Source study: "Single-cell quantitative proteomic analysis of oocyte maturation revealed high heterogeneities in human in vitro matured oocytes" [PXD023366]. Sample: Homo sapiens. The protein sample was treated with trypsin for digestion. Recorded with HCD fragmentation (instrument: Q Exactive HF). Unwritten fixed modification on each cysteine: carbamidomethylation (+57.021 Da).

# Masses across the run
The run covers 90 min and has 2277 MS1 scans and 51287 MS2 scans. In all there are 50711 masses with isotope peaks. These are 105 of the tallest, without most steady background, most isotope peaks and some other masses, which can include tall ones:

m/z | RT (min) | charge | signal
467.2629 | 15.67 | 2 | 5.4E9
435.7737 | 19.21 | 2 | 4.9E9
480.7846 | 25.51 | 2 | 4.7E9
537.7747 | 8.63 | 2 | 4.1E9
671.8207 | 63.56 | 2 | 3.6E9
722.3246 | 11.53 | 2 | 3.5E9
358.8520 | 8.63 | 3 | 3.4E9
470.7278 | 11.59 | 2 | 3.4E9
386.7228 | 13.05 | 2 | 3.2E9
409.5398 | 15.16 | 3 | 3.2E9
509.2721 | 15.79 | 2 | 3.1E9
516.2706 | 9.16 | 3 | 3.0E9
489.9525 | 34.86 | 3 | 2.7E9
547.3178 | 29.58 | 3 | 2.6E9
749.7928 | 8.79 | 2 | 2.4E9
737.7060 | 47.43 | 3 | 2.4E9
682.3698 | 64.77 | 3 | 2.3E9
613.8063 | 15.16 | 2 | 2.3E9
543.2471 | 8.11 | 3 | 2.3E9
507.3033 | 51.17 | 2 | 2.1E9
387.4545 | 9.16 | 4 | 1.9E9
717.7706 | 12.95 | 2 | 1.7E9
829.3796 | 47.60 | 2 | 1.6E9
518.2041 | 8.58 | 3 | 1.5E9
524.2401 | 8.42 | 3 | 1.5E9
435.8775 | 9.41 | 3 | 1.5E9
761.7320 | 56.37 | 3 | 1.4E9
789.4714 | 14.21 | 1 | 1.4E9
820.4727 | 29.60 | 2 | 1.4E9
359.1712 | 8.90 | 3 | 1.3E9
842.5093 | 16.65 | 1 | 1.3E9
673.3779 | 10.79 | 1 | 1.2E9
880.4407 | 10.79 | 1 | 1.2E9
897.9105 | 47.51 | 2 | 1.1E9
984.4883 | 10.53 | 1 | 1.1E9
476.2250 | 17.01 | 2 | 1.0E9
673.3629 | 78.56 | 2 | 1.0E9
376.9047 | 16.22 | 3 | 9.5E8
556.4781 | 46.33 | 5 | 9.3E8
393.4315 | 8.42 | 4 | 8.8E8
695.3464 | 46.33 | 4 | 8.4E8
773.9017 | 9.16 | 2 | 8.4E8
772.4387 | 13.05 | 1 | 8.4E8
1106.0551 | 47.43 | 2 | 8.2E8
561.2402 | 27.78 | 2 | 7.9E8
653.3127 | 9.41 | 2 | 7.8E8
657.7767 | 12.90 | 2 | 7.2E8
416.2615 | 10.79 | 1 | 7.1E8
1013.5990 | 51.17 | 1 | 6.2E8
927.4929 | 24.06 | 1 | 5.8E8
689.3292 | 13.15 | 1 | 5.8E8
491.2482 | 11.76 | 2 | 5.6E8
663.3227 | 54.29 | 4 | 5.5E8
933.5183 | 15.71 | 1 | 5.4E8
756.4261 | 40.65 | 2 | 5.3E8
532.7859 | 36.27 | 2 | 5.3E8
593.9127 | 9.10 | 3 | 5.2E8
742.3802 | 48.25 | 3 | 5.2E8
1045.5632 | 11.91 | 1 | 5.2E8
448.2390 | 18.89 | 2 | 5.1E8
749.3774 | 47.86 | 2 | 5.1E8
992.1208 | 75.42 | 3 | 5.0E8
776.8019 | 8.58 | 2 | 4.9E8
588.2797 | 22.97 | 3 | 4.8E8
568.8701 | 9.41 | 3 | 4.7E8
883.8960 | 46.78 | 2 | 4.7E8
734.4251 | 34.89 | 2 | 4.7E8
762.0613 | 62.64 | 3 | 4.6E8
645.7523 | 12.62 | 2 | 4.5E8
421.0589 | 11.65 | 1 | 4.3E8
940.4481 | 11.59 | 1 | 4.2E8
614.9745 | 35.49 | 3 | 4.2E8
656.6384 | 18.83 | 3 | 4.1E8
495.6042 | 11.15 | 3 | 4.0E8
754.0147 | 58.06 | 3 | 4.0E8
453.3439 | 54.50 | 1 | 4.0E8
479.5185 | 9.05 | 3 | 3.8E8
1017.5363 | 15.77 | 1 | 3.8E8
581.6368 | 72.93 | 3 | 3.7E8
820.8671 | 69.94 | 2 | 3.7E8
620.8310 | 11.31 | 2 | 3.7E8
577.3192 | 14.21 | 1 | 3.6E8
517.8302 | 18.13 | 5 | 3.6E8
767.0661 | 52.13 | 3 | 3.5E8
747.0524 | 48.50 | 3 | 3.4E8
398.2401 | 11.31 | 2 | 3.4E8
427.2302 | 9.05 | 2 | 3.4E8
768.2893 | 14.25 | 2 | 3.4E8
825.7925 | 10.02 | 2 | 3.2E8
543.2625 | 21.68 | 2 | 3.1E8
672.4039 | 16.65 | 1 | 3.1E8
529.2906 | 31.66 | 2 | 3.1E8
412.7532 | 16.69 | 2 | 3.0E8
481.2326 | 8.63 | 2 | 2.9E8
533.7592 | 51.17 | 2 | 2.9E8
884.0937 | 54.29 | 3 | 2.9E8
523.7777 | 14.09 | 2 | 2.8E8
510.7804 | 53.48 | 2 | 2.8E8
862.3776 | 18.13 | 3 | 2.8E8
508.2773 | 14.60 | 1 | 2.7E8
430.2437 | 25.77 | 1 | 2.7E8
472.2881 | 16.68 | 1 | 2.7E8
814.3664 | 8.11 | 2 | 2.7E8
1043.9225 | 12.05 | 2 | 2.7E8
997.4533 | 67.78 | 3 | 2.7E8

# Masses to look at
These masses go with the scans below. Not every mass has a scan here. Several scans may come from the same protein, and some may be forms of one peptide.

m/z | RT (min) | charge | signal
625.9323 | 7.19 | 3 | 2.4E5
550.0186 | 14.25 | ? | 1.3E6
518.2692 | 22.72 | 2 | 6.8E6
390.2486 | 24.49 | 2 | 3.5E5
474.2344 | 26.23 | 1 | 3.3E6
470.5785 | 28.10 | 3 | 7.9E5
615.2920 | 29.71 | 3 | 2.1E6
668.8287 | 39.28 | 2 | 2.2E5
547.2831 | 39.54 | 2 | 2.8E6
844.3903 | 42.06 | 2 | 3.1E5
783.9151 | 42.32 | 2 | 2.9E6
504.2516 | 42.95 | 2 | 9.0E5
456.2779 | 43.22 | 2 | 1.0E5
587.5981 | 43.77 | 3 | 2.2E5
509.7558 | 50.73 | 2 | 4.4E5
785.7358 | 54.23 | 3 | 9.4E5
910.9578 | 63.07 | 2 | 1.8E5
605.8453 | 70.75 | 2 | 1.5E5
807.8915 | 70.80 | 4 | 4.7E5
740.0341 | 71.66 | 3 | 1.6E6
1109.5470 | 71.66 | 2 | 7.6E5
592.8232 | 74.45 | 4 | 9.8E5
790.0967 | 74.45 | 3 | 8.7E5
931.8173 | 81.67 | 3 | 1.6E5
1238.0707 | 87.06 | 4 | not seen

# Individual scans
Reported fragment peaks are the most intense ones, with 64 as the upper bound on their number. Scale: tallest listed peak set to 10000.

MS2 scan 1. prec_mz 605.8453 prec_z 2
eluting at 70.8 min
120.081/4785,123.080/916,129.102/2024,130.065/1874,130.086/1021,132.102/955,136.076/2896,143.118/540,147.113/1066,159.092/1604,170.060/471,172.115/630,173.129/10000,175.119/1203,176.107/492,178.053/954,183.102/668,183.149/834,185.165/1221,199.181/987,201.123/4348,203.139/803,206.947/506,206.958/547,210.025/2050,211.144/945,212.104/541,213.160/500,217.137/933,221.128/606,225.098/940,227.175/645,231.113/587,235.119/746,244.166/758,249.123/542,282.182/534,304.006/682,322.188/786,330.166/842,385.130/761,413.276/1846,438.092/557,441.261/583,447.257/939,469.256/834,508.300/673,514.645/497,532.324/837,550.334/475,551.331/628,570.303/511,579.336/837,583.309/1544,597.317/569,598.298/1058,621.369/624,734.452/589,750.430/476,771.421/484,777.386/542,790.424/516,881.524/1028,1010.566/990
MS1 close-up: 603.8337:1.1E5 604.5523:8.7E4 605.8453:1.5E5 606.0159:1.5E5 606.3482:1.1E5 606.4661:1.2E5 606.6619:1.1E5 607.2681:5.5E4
Peptide call: SLEFLAHPLAL
How sure: firm
Interpreted peaks: [(132.102, "y1"), (203.139, "y2"), (413.276, "y4"), (550.334, "y5"), (621.369, "y6"), (734.452, "y7"), (881.524, "y8"), (441.261, "y8^2"), (1010.566, "y9"), (201.123, "b2"), (330.166, "b3"), (173.129, "a2"), (282.182, "PLA internal"), (322.188, "LAH internal"), (469.256, "FLAH internal"), (120.081, "F immonium")]

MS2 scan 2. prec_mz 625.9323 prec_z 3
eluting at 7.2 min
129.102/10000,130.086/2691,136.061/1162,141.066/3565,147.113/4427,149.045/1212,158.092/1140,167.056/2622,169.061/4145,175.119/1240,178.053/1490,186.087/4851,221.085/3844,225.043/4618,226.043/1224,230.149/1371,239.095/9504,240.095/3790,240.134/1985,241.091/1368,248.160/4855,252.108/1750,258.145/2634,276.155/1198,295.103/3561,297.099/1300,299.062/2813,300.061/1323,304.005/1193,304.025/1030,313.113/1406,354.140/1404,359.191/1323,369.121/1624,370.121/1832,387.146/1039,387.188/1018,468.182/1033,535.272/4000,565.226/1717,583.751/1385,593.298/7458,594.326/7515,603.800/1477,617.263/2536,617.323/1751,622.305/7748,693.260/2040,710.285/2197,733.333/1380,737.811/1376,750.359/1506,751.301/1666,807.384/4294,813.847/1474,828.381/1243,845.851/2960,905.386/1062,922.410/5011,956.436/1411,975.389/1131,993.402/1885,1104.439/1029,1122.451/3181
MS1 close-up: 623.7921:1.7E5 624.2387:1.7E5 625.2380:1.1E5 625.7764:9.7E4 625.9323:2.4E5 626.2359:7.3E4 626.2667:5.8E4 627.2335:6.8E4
Peptide call: ANSEHNGPM(+15.99)DGQSGTETK
How sure: firm
Interpreted peaks: [(147.113, "y1"), (248.160, "y2"), (535.272, "y5"), (622.305, "y6"), (750.359, "y7"), (807.384, "y8"), (922.410, "y9"), (583.751, "y11^2"), (737.811, "y14^2"), (845.851, "y16^2"), (186.087, "b2"), (710.285, "b7"), (129.102, "y1-18"), (130.086, "y1-17"), (230.149, "y2-18"), (359.191, "y3-18"), (733.333, "y7-17"), (905.386, "y9-17"), (813.847, "y16-64^2"), (169.061, "b2-17"), (693.260, "b7-17"), (158.092, "a2"), (354.140, "SEH internal"), (468.182, "NSEH internal")]

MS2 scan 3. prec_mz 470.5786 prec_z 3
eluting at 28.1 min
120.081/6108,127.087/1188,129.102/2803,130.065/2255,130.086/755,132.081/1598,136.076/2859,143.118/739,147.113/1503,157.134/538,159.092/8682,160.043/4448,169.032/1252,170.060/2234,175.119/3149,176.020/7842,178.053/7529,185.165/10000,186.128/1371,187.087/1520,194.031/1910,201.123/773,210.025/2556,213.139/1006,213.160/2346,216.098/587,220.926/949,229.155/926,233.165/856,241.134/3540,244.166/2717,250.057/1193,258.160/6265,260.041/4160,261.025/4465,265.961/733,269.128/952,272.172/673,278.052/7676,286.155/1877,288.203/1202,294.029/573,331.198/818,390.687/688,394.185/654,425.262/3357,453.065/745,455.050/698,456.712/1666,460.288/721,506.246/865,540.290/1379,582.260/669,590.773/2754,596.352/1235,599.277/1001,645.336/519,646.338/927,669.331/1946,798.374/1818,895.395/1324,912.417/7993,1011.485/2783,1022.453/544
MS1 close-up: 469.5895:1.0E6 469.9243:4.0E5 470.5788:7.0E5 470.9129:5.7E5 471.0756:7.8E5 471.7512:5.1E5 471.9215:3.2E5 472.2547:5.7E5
Peptide call: LVWVNEEDHLR
How sure: firm
Interpreted peaks: [(175.119, "y1"), (288.203, "y2"), (425.262, "y3"), (540.290, "y4"), (669.331, "y5"), (798.374, "y6"), (912.417, "y7"), (456.712, "y7^2"), (1011.485, "y8"), (506.246, "y8^2"), (213.160, "b2"), (390.687, "y6-18^2"), (895.395, "y7-17"), (590.773, "y9-17^2"), (185.165, "a2"), (159.092, "W immonium")]

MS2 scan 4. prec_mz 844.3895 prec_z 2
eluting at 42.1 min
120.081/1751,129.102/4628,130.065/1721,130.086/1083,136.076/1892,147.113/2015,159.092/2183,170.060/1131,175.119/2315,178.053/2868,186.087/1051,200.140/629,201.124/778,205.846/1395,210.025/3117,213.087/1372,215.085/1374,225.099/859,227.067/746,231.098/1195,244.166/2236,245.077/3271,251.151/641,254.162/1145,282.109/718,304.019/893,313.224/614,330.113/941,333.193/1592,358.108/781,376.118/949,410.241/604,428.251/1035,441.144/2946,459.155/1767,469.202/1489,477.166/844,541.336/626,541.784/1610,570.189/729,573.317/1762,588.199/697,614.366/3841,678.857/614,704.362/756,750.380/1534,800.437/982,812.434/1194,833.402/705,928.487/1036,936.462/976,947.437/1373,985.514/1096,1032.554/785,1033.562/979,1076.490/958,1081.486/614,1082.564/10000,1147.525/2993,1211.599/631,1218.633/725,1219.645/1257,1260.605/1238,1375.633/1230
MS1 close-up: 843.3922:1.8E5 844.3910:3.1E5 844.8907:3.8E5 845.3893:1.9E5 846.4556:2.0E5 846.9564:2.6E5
Peptide call: EDMTEPGGAGEPALWK
How sure: firm
Interpreted peaks: [(147.113, "y1"), (333.193, "y2"), (614.366, "y5"), (800.437, "y7"), (928.487, "y9"), (985.514, "y10"), (1082.564, "y11"), (541.784, "y11^2"), (1211.599, "y12"), (245.077, "b2"), (376.118, "b3"), (477.166, "b4"), (129.102, "y1-18"), (130.086, "y1-17"), (227.067, "b2-18"), (358.108, "b3-18"), (459.155, "b4-18"), (588.199, "b5-18"), (186.087, "GGA internal"), (469.202, "PGGAGE internal"), (159.092, "W immonium")]

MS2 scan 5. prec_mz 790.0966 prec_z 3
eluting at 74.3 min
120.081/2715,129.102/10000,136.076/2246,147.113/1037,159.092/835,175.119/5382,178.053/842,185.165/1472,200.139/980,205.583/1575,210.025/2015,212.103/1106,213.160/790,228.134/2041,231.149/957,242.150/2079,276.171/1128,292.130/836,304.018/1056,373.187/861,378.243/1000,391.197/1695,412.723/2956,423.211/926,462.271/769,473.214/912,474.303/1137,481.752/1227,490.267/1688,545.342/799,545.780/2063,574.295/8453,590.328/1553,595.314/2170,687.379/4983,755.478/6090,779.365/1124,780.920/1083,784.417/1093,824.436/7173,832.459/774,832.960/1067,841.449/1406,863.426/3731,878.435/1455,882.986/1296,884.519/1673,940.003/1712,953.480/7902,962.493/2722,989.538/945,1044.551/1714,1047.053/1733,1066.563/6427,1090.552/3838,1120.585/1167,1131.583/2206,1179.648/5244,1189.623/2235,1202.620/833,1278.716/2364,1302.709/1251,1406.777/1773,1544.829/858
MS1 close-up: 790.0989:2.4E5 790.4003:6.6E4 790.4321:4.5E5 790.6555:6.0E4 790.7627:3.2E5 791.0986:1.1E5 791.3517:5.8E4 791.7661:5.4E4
Peptide call: KFDVNTSAVQVLIEHIGNLDR
How sure: firm
Interpreted peaks: [(175.119, "y1"), (574.295, "y5"), (687.379, "y6"), (824.436, "y7"), (412.723, "y7^2"), (953.480, "y8"), (1066.563, "y9"), (1179.648, "y10"), (590.328, "y10^2"), (1278.716, "y11"), (1406.777, "y12"), (832.459, "y15^2"), (882.986, "y16^2"), (940.003, "y17^2"), (989.538, "y18^2"), (1047.053, "y19^2"), (1120.585, "y20^2"), (276.171, "b2"), (391.197, "b3"), (490.267, "b4"), (863.426, "b8"), (962.493, "b9"), (481.752, "b9^2"), (1090.552, "b10"), (545.780, "b10^2"), (1189.623, "b11"), (595.314, "b11^2"), (1302.709, "b12"), (1544.829, "b14"), (841.449, "b15^2"), (373.187, "b3-18"), (423.211, "b8-18^2"), (462.271, "a4"), (784.417, "prec-17^3"), (185.165, "VL-28 internal"), (200.139, "VQ-28 internal"), (213.160, "VL internal"), (228.134, "VQ internal"), (120.081, "F immonium"), (832.960, "y15^2 M+1")]

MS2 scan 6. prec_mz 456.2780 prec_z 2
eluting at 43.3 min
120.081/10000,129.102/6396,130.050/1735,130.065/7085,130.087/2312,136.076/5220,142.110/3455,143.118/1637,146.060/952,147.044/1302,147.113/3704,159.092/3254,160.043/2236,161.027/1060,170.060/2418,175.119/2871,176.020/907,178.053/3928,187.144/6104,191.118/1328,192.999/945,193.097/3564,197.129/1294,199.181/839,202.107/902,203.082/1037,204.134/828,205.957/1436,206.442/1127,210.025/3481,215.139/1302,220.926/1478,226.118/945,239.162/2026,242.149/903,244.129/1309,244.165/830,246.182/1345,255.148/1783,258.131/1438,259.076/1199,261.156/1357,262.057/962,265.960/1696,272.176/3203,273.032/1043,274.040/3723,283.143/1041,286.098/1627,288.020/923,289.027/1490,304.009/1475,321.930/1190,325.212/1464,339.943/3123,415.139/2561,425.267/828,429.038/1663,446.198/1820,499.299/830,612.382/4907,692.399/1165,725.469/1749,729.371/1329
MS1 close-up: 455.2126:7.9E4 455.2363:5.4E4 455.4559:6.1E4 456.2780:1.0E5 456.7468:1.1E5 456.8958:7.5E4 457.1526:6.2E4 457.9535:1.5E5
Peptide call: WIIQVPR
How sure: good
Interpreted peaks: [(175.119, "y1"), (272.176, "y2"), (499.299, "y4"), (612.382, "y5"), (725.469, "y6"), (255.148, "y2-17"), (159.092, "W immonium")]

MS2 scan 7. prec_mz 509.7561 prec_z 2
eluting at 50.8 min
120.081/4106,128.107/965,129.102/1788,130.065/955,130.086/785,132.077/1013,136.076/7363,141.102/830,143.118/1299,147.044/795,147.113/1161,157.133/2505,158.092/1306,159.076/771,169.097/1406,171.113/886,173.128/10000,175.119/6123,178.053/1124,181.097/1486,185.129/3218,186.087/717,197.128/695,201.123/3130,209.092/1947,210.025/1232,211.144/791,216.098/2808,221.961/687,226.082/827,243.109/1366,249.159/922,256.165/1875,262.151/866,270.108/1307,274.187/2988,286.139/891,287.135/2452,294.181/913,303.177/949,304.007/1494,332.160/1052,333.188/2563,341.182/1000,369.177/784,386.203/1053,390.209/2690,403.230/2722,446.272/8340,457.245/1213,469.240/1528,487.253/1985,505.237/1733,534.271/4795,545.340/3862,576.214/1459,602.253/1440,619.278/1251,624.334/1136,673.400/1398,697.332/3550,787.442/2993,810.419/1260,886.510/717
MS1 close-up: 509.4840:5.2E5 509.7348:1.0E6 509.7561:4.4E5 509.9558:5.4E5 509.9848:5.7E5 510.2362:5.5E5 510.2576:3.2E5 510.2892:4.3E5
Peptide call: (-17.03)-QPIYMEVR
How sure: firm
Interpreted peaks: [(175.119, "y1"), (274.187, "y2"), (403.230, "y3"), (534.271, "y4"), (697.332, "y5"), (810.419, "y6"), (209.092, "b2"), (158.092, "y1-17"), (386.203, "y3-17"), (181.097, "a2"), (294.181, "a3"), (136.076, "Y immonium")]

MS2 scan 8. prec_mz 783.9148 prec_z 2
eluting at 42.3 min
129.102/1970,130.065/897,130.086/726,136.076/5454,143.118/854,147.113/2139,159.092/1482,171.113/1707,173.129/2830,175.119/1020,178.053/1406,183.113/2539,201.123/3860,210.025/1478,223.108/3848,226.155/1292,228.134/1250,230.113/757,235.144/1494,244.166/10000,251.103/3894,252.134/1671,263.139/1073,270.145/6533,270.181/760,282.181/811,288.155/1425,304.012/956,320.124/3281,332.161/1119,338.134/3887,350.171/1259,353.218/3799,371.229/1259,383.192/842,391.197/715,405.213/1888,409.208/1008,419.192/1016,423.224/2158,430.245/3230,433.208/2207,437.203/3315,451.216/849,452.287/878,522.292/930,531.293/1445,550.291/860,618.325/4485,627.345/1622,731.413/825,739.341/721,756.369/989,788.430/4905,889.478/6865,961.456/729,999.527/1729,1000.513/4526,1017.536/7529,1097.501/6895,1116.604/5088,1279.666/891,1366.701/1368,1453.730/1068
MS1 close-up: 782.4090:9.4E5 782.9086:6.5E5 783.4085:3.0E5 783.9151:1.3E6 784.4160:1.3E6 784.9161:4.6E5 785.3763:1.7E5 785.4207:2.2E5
Peptide call: ISSYVQTGISTWPK
How sure: firm
Interpreted peaks: [(147.113, "y1"), (244.166, "y2"), (430.245, "y3"), (531.293, "y4"), (618.325, "y5"), (731.413, "y6"), (788.430, "y7"), (889.478, "y8"), (1017.536, "y9"), (1116.604, "y10"), (1279.666, "y11"), (1366.701, "y12"), (1453.730, "y13"), (201.123, "b2"), (288.155, "b3"), (451.216, "b4"), (550.291, "b5"), (129.102, "y1-18"), (130.086, "y1-17"), (226.155, "y2-18"), (999.527, "y9-18"), (1000.513, "y9-17"), (183.113, "b2-18"), (270.145, "b3-18"), (433.208, "b4-18"), (173.129, "a2"), (423.224, "a4"), (522.292, "a5"), (143.118, "GI-28 internal"), (171.113, "GI internal"), (223.108, "SY-28 internal"), (228.134, "VQ internal"), (230.113, "QT internal"), (235.144, "YV-28 internal"), (251.103, "SY internal"), (263.139, "YV internal"), (320.124, "SSY-18 internal"), (332.161, "SYV-18 internal"), (338.134, "SSY internal"), (350.171, "SYV internal"), (391.197, "YVQ internal"), (437.203, "SSYV internal"), (136.076, "Y immonium"), (159.092, "W immonium")]

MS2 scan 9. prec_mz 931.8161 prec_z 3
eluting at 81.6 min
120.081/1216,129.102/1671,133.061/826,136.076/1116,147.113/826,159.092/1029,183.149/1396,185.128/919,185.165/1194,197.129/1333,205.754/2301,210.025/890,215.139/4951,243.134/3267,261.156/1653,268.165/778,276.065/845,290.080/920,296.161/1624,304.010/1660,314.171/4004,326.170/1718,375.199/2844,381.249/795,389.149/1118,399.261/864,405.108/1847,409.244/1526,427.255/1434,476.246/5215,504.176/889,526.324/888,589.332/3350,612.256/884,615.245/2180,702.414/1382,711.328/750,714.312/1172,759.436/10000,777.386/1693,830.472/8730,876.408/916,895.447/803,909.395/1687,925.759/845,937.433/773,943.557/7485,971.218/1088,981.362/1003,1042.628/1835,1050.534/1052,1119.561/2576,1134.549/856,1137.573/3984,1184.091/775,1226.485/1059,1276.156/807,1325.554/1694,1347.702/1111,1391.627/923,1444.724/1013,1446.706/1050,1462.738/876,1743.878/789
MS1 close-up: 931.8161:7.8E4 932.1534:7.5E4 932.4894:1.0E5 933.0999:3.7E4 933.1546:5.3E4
Peptide call: ELALVNCHLSPIDCEVLAGLLTNNK
How sure: firm
Interpreted peaks: [(147.113, "y1"), (261.156, "y2"), (375.199, "y3"), (476.246, "y4"), (589.332, "y5"), (702.414, "y6"), (759.436, "y7"), (830.472, "y8"), (943.557, "y9"), (1042.628, "y10"), (1134.549, "y20^2"), (1184.091, "y21^2"), (1276.156, "y23^2"), (243.134, "b2"), (314.171, "b3"), (427.255, "b4"), (526.324, "b5"), (1050.534, "b9"), (1137.573, "b10"), (1347.702, "b12"), (1462.738, "b13"), (876.408, "b15^2"), (129.102, "y1-18"), (296.161, "b3-18"), (409.244, "b4-18"), (1119.561, "b10-18"), (1444.724, "b13-18"), (215.139, "a2"), (399.261, "a4"), (185.128, "LA internal"), (276.065, "DC internal"), (290.080, "CE internal"), (326.170, "PID internal"), (389.149, "IDC internal"), (405.108, "DCE internal"), (504.176, "DCEV internal"), (615.245, "PIDCE internal"), (714.312, "PIDCEV internal")]

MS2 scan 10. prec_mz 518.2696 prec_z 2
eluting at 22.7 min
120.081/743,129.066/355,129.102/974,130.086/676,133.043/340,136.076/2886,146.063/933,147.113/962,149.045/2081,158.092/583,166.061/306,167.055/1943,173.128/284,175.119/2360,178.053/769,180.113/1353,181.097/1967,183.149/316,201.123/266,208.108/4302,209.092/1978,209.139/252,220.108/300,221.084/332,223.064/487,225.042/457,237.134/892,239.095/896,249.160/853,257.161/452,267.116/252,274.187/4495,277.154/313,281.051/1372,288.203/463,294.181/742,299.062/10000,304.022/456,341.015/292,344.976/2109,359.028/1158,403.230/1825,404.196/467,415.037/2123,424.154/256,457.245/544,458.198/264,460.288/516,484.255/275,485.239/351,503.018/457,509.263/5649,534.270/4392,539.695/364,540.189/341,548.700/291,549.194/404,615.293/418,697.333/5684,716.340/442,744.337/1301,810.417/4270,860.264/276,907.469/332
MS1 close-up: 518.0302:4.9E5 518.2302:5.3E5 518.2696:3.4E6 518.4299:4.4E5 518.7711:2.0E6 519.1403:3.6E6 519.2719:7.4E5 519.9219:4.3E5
Against scan 7, this peptide measures about 17.03 Da heavier. Recurring here: scan 7's y1, y2, y3, y4, y5 and y6.
Peptide call: QPIYMEVR
How sure: firm
Interpreted peaks: [(175.119, "y1"), (274.187, "y2"), (403.230, "y3"), (534.270, "y4"), (697.333, "y5"), (810.417, "y6"), (907.469, "y7"), (158.092, "y1-17"), (257.161, "y2-17"), (208.108, "b2-18"), (209.092, "b2-17"), (484.255, "b4-18"), (485.239, "b4-17"), (615.293, "b5-18"), (744.337, "b6-18"), (509.263, "prec-18^2"), (249.160, "IY-28 internal"), (277.154, "IY internal"), (424.154, "YME internal"), (136.076, "Y immonium")]

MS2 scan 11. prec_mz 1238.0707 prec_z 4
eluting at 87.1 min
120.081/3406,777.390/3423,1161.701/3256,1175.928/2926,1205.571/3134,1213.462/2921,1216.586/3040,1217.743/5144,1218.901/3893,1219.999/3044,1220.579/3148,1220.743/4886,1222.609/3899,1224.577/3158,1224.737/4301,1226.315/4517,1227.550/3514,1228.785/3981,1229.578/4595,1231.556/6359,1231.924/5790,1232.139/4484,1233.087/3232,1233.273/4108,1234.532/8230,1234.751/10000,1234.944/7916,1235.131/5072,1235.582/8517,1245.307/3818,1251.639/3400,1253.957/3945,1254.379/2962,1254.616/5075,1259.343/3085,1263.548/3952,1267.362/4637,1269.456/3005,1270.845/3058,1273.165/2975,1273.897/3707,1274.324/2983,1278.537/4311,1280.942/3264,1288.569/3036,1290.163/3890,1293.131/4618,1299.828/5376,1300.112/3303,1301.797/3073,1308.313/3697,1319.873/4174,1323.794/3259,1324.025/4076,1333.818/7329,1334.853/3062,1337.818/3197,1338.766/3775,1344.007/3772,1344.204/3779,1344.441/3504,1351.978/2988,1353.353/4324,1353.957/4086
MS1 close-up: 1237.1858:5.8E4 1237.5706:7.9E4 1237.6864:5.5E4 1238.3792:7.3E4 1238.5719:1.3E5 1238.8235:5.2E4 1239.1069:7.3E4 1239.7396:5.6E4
Peptide call: no peptide assigned

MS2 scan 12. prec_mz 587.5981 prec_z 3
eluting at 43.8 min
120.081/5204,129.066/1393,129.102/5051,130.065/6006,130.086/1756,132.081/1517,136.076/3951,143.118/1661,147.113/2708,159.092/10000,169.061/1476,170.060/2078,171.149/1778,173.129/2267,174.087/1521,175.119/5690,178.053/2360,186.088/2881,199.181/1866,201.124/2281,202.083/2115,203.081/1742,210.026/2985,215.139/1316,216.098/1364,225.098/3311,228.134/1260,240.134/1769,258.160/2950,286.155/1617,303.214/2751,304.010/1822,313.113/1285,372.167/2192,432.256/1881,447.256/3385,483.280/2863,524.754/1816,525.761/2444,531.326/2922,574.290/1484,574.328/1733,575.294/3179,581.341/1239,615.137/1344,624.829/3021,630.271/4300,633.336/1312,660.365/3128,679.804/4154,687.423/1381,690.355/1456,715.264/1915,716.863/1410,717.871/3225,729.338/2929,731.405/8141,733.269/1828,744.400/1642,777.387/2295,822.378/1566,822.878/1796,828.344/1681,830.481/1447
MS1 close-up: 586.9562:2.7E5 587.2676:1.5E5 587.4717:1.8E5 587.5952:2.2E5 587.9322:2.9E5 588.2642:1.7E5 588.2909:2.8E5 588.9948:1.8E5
Peptide call: GQFSTDELVAEVEKR with an iron(III) ion in place of three protons (+52.911 Da); the site is not settled
How sure: good
Interpreted peaks: [(175.119, "y1"), (303.214, "y2"), (432.256, "y3"), (531.326, "y4"), (660.365, "y5"), (731.405, "y6"), (830.481, "y7"), (186.088, "b2"), (169.061, "b2-17"), (120.081, "F immonium")]

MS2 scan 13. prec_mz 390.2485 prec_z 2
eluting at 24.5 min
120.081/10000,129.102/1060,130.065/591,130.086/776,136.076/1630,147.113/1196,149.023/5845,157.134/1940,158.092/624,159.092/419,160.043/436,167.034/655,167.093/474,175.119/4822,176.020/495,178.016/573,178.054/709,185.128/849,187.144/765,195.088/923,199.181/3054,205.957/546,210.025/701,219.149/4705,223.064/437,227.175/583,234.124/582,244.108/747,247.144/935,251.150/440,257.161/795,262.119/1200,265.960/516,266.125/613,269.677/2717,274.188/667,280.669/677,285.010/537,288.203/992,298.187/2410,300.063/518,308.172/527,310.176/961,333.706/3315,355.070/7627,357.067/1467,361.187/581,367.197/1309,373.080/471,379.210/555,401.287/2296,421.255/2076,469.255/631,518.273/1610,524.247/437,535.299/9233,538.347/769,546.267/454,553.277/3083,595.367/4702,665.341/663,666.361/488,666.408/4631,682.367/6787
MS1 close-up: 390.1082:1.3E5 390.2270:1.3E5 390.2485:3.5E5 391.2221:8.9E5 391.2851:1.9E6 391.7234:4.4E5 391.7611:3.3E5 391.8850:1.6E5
Peptide call: IAGHLLR
How sure: good
Interpreted peaks: [(175.119, "y1"), (288.203, "y2"), (401.287, "y3"), (538.347, "y4"), (269.677, "y4^2"), (595.367, "y5"), (298.187, "y5^2"), (666.408, "y6"), (333.706, "y6^2"), (185.128, "b2"), (379.210, "b4"), (158.092, "y1-17"), (157.134, "a2"), (266.125, "AGH internal"), (308.172, "GHL internal"), (421.255, "GHLL internal")]

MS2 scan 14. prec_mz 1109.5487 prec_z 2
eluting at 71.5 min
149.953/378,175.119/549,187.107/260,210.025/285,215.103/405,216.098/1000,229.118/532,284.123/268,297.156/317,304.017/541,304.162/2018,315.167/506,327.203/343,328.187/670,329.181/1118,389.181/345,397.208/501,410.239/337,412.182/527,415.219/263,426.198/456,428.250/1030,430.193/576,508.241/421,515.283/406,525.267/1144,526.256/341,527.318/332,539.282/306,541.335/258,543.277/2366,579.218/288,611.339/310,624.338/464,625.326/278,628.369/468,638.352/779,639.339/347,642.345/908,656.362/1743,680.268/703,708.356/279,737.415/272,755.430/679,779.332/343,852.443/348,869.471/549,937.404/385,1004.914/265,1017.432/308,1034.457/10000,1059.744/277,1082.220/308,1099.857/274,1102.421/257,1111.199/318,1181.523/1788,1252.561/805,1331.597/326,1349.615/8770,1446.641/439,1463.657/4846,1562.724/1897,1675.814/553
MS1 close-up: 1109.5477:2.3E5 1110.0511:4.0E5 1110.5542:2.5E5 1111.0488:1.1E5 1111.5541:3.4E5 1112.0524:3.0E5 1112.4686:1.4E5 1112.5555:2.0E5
Peptide call: IDVSQLVNPAFPGTVTCDER
How sure: firm
Interpreted peaks: [(175.119, "y1"), (304.162, "y2"), (579.218, "y4"), (680.268, "y5"), (779.332, "y6"), (937.404, "y8"), (1034.457, "y9"), (1181.523, "y10"), (1252.561, "y11"), (1349.615, "y12"), (1463.657, "y13"), (1562.724, "y14"), (1675.814, "y15"), (229.118, "b2"), (328.187, "b3"), (415.219, "b4"), (543.277, "b5"), (656.362, "b6"), (755.430, "b7"), (869.471, "b8"), (1017.432, "y9-17"), (1331.597, "y12-18"), (1446.641, "y13-17"), (397.208, "b4-18"), (525.267, "b5-18"), (638.352, "b6-18"), (639.339, "b6-17"), (737.415, "b7-18"), (852.443, "b8-17"), (515.283, "a5"), (628.369, "a6"), (187.107, "VS internal"), (215.103, "DV internal"), (216.098, "SQ internal"), (297.156, "VSQ-18 internal"), (315.167, "VSQ internal"), (327.203, "LVN internal"), (329.181, "SQL internal"), (428.250, "VSQL internal"), (430.193, "DVSQ internal")]

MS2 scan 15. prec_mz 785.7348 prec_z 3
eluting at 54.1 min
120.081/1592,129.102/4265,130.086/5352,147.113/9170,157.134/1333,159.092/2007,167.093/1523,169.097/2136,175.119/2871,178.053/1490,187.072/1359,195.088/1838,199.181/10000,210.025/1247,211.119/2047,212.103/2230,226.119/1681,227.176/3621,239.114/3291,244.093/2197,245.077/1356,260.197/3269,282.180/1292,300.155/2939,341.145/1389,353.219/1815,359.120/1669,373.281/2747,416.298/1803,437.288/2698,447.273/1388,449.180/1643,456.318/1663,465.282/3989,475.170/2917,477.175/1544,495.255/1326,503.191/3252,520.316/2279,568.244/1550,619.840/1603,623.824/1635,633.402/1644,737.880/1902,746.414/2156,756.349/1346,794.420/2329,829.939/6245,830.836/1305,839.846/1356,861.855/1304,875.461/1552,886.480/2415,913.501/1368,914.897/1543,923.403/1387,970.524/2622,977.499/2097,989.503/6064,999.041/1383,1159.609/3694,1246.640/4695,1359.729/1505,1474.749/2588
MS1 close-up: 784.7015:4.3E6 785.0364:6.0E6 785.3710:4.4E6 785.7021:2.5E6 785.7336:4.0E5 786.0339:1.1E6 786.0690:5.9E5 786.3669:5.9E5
Peptide call: GGEDGPAIAIDLSGINETNDLKR
How sure: firm
Interpreted peaks: [(175.119, "y1"), (416.298, "y3"), (746.414, "y6"), (875.461, "y7"), (989.503, "y8"), (495.255, "y8^2"), (1159.609, "y10"), (1246.640, "y11"), (623.824, "y11^2"), (1359.729, "y12"), (1474.749, "y13"), (737.880, "y13^2"), (794.420, "y14^2"), (829.939, "y15^2"), (886.480, "y16^2"), (970.524, "y18^2"), (999.041, "y19^2"), (244.093, "b3"), (359.120, "b4"), (226.119, "GPA internal"), (282.180, "PAI internal"), (300.155, "AID internal"), (341.145, "DGPA internal"), (353.219, "PAIA internal")]

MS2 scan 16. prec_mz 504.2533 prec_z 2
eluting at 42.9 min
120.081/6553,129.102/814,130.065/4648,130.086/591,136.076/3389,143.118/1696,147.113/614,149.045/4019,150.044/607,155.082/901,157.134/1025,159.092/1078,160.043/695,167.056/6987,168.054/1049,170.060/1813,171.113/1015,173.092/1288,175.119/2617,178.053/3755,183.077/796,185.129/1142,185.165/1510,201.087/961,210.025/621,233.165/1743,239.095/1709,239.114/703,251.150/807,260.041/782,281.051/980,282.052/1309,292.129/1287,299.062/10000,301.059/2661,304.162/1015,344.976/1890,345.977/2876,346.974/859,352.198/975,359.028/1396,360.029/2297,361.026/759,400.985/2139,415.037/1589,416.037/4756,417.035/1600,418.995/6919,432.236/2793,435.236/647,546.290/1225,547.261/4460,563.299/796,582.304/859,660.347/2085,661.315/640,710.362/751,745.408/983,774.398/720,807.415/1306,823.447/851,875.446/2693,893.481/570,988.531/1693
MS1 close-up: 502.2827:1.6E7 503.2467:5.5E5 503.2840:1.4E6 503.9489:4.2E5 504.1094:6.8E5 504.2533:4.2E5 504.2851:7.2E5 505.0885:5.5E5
Peptide call: EAFIDWAR
How sure: firm
Interpreted peaks: [(175.119, "y1"), (432.236, "y3"), (547.261, "y4"), (660.347, "y5"), (807.415, "y6"), (201.087, "b2"), (183.077, "b2-18"), (173.092, "a2"), (120.081, "F immonium"), (159.092, "W immonium")]
Looks chimeric with: VALTHLTLDLEER, charge 3, m/z 503.95; its peaks: b2 171.113, y2 304.162, y4 546.290, y5 661.315, y6 774.398, y7 875.446, y8 988.531

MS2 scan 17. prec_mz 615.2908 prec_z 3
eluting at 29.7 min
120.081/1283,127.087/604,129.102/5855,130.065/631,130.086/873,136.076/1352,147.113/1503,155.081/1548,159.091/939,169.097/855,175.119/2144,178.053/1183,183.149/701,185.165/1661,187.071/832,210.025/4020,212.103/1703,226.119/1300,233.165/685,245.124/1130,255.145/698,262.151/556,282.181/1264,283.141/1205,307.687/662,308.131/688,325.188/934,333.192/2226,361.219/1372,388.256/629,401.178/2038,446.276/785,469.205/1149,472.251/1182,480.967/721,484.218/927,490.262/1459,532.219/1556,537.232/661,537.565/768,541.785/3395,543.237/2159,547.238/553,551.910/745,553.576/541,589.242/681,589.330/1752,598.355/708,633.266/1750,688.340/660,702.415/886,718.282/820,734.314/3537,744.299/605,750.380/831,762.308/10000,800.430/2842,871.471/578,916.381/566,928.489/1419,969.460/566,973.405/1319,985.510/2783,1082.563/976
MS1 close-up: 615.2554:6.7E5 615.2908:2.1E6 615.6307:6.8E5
Relative to scan 4, the neutral mass is about 156.09 Da heavier. Recurring here: scan 4's y1, y2, y7, y9, y10, y11 and y11^2. Shifted by that mass: that scan's b4 to 633.266 (b5 here).
Peptide call: REDMTEPGGAGEPALWK
How sure: good
Interpreted peaks: [(147.113, "y1"), (333.192, "y2"), (446.276, "y3"), (307.687, "y5^2"), (800.430, "y7"), (871.471, "y8"), (928.489, "y9"), (985.510, "y10"), (1082.563, "y11"), (541.785, "y11^2"), (401.178, "b3"), (532.219, "b4"), (633.266, "b5"), (762.308, "b6"), (916.381, "b8"), (973.405, "b9"), (129.102, "y1-18"), (130.086, "y1-17"), (308.131, "b5-18^2"), (744.299, "b6-18"), (734.314, "a6"), (127.087, "PG-28 internal"), (155.081, "PG internal"), (169.097, "PA internal"), (187.071, "GE internal"), (212.103, "PGG internal"), (282.181, "PAL internal"), (283.141, "PGGA internal"), (469.205, "PGGAGE internal"), (159.091, "W immonium")]

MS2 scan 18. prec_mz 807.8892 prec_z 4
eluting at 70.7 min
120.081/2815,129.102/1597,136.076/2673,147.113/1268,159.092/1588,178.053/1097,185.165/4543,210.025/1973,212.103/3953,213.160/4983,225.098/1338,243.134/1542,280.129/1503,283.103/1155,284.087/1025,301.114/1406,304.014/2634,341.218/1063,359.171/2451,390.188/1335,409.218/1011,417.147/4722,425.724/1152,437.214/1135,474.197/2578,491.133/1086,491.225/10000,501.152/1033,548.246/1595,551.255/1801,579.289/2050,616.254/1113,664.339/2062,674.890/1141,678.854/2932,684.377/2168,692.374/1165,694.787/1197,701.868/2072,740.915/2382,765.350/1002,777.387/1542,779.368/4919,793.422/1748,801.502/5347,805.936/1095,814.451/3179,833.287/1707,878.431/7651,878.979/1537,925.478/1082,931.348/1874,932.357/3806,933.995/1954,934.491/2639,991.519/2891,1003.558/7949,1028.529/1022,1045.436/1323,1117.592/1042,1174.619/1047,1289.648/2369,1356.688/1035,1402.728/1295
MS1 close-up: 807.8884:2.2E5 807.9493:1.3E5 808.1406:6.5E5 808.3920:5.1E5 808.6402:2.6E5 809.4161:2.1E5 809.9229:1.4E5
Peptide call: unknown

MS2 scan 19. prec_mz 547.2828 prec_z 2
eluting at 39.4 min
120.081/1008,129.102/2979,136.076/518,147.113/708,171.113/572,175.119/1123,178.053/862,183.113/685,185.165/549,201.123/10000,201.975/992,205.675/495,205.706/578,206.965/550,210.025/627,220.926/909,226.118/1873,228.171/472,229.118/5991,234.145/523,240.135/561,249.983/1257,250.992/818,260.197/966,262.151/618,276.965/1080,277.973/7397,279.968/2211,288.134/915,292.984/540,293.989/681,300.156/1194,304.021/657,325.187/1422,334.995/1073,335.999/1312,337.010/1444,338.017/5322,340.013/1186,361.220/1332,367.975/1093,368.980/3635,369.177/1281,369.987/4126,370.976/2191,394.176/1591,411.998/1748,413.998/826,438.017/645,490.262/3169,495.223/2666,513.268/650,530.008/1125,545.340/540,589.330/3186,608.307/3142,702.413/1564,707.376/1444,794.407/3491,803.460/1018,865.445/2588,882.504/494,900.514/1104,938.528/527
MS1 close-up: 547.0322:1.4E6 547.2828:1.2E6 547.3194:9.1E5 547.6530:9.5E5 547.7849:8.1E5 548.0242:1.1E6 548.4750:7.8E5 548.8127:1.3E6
Peptide call: DLASVLTCSK
How sure: firm
Interpreted peaks: [(147.113, "y1"), (234.145, "y2"), (394.176, "y3"), (495.223, "y4"), (608.307, "y5"), (707.376, "y6"), (794.407, "y7"), (865.445, "y8"), (229.118, "b2"), (300.156, "b3"), (129.102, "y1-18"), (369.177, "b4-18"), (201.123, "a2")]
Looks chimeric with: KVPQVSTPTLVEVSR, charge 3, m/z 547.32; its peaks: y1 175.119, b2 228.171, y2 262.151, y3 361.220, y4 490.262, y5 589.330, y6 702.413, y7 803.460, y8 900.514, b9 938.528

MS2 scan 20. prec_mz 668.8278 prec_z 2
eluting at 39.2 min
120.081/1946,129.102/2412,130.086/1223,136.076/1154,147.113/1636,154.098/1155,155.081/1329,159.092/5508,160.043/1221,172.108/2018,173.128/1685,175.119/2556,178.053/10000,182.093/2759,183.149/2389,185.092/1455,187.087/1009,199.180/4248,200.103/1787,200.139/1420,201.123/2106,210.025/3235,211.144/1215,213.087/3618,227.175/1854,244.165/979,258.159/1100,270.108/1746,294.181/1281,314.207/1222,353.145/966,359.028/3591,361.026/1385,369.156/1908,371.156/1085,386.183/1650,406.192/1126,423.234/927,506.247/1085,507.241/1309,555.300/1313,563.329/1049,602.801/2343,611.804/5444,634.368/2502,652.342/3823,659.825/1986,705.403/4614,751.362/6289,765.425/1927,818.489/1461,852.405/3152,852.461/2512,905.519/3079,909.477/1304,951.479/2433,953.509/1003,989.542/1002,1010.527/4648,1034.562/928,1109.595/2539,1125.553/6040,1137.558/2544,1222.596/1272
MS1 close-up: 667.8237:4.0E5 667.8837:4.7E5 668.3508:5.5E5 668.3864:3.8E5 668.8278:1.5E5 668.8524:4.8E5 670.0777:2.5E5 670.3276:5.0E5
Peptide call: QAWVTPFTSGDK
How sure: good
Interpreted peaks: [(147.113, "y1"), (406.192, "y4"), (507.241, "y5"), (751.362, "y7"), (852.405, "y8"), (951.479, "y9"), (1137.558, "y10"), (200.103, "b2"), (386.183, "b3"), (129.102, "y1-18"), (130.086, "y1-17"), (182.093, "b2-18"), (369.156, "b3-17"), (172.108, "a2"), (659.825, "prec-18^2"), (120.081, "F immonium"), (159.092, "W immonium")]
Looks chimeric with: LPDGTSLTQTFR, charge 2, m/z 668.35; its peaks: y1 175.119, b2 211.144, y3 423.234, y5 652.342, y6 765.425, y7 852.461, y8 953.509, y9 1010.527, y10 1125.553

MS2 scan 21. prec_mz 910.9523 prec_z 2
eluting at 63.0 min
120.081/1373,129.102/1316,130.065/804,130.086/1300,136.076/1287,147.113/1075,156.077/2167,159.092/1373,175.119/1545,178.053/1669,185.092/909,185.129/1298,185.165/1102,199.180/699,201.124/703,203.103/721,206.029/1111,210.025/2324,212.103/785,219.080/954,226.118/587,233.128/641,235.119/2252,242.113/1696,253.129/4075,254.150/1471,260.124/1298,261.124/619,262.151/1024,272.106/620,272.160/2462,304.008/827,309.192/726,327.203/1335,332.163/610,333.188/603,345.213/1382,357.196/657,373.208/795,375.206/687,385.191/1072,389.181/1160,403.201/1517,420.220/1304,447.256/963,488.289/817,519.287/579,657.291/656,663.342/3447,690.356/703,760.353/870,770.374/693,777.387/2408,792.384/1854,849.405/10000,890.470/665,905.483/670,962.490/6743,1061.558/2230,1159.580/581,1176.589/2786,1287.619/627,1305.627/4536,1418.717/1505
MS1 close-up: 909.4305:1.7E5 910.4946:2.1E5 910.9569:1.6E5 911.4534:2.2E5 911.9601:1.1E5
Peptide call: LASMIEDVLGEGSVSASR
How sure: firm
Interpreted peaks: [(175.119, "y1"), (262.151, "y2"), (333.188, "y3"), (420.220, "y4"), (519.287, "y5"), (663.342, "y7"), (792.384, "y8"), (849.405, "y9"), (962.490, "y10"), (1061.558, "y11"), (1176.589, "y12"), (1305.627, "y13"), (1418.717, "y14"), (185.129, "b2"), (272.160, "b3"), (403.201, "b4"), (760.353, "b7"), (1287.619, "y13-18"), (254.150, "b3-18"), (385.191, "b4-18"), (375.206, "a4"), (219.080, "SM internal"), (332.163, "SMI internal")]

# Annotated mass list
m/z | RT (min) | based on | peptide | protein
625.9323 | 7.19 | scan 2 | ANSEHNGPM(+15.99)DGQSGTETK | HSPA4L
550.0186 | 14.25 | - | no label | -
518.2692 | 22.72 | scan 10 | QPIYMEVR | ZP2
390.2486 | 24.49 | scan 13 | IAGHLLR | ACADS (or a close relative)
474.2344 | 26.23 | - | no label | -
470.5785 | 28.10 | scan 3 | LVWVNEEDHLR | CKB (or a close relative)
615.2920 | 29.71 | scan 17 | REDMTEPGGAGEPALWK | TDRKH
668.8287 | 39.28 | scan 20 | QAWVTPFTSGDK | ACADS
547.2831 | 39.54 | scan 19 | DLASVLTCSK | NLRP4
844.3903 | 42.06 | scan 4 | EDMTEPGGAGEPALWK | TDRKH
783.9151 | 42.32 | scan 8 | ISSYVQTGISTWPK | TDRKH
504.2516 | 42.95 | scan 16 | EAFIDWAR | ERO1B
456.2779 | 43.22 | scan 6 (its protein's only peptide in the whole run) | WIIQVPR | AMPD3 (rests on one peptide)
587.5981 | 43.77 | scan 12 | GQFSTDELVAEVEKR + an iron(III) ion in place of three protons (+52.911 Da) (site open) | CLTC (or a close relative)
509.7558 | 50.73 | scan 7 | (-17.03)-QPIYMEVR | ZP2
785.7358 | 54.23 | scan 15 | GGEDGPAIAIDLSGINETNDLKR | PLS1
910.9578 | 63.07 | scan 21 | LASMIEDVLGEGSVSASR | EIF4ENIF1
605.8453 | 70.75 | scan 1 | SLEFLAHPLAL | VLDLR
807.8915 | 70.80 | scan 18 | no label | -
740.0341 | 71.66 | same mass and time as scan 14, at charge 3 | IDVSQLVNPAFPGTVTCDER | ZP2
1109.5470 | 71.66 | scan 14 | IDVSQLVNPAFPGTVTCDER | ZP2
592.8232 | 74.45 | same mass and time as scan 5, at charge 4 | KFDVNTSAVQVLIEHIGNLDR | CLTC
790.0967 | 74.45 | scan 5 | KFDVNTSAVQVLIEHIGNLDR | CLTC
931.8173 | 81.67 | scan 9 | ELALVNCHLSPIDCEVLAGLLTNNK | NLRP4
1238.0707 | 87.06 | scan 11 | no label | -

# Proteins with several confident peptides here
- Scans 4, 8 and 17: 3 peptides of Tudor and KH domain-containing protein (TDRKH, Q9Y2W6). These scans cover residues 222-238 and 455-468 of its 561 residues.
- Scans 5 and 12: 2 peptides of Clathrin heavy chain 1 (CLTC, Q00610). These scans cover residues 838-852 and 1074-1094 of its 1675 residues. 1 of the peptides could also come from a close relative.
- Scans 7, 10 and 14: 2 peptides of Zona pellucida sperm-binding protein 2 (ZP2, Q05996). These scans cover residues 39-58 and 522-529 of its 745 residues.
- Scans 9 and 19: 2 peptides of NACHT, LRR and PYD domains-containing protein 4 (NLRP4, Q96MN2). These scans cover residues 727-751 and 912-921 of its 994 residues.
- Scans 13 and 20: 2 peptides of Short-chain specific acyl-CoA dehydrogenase, mitochondrial (ACADS, P16219). These scans cover residues 137-148 and 402-408 of its 412 residues. 1 of the peptides could also come from a close relative.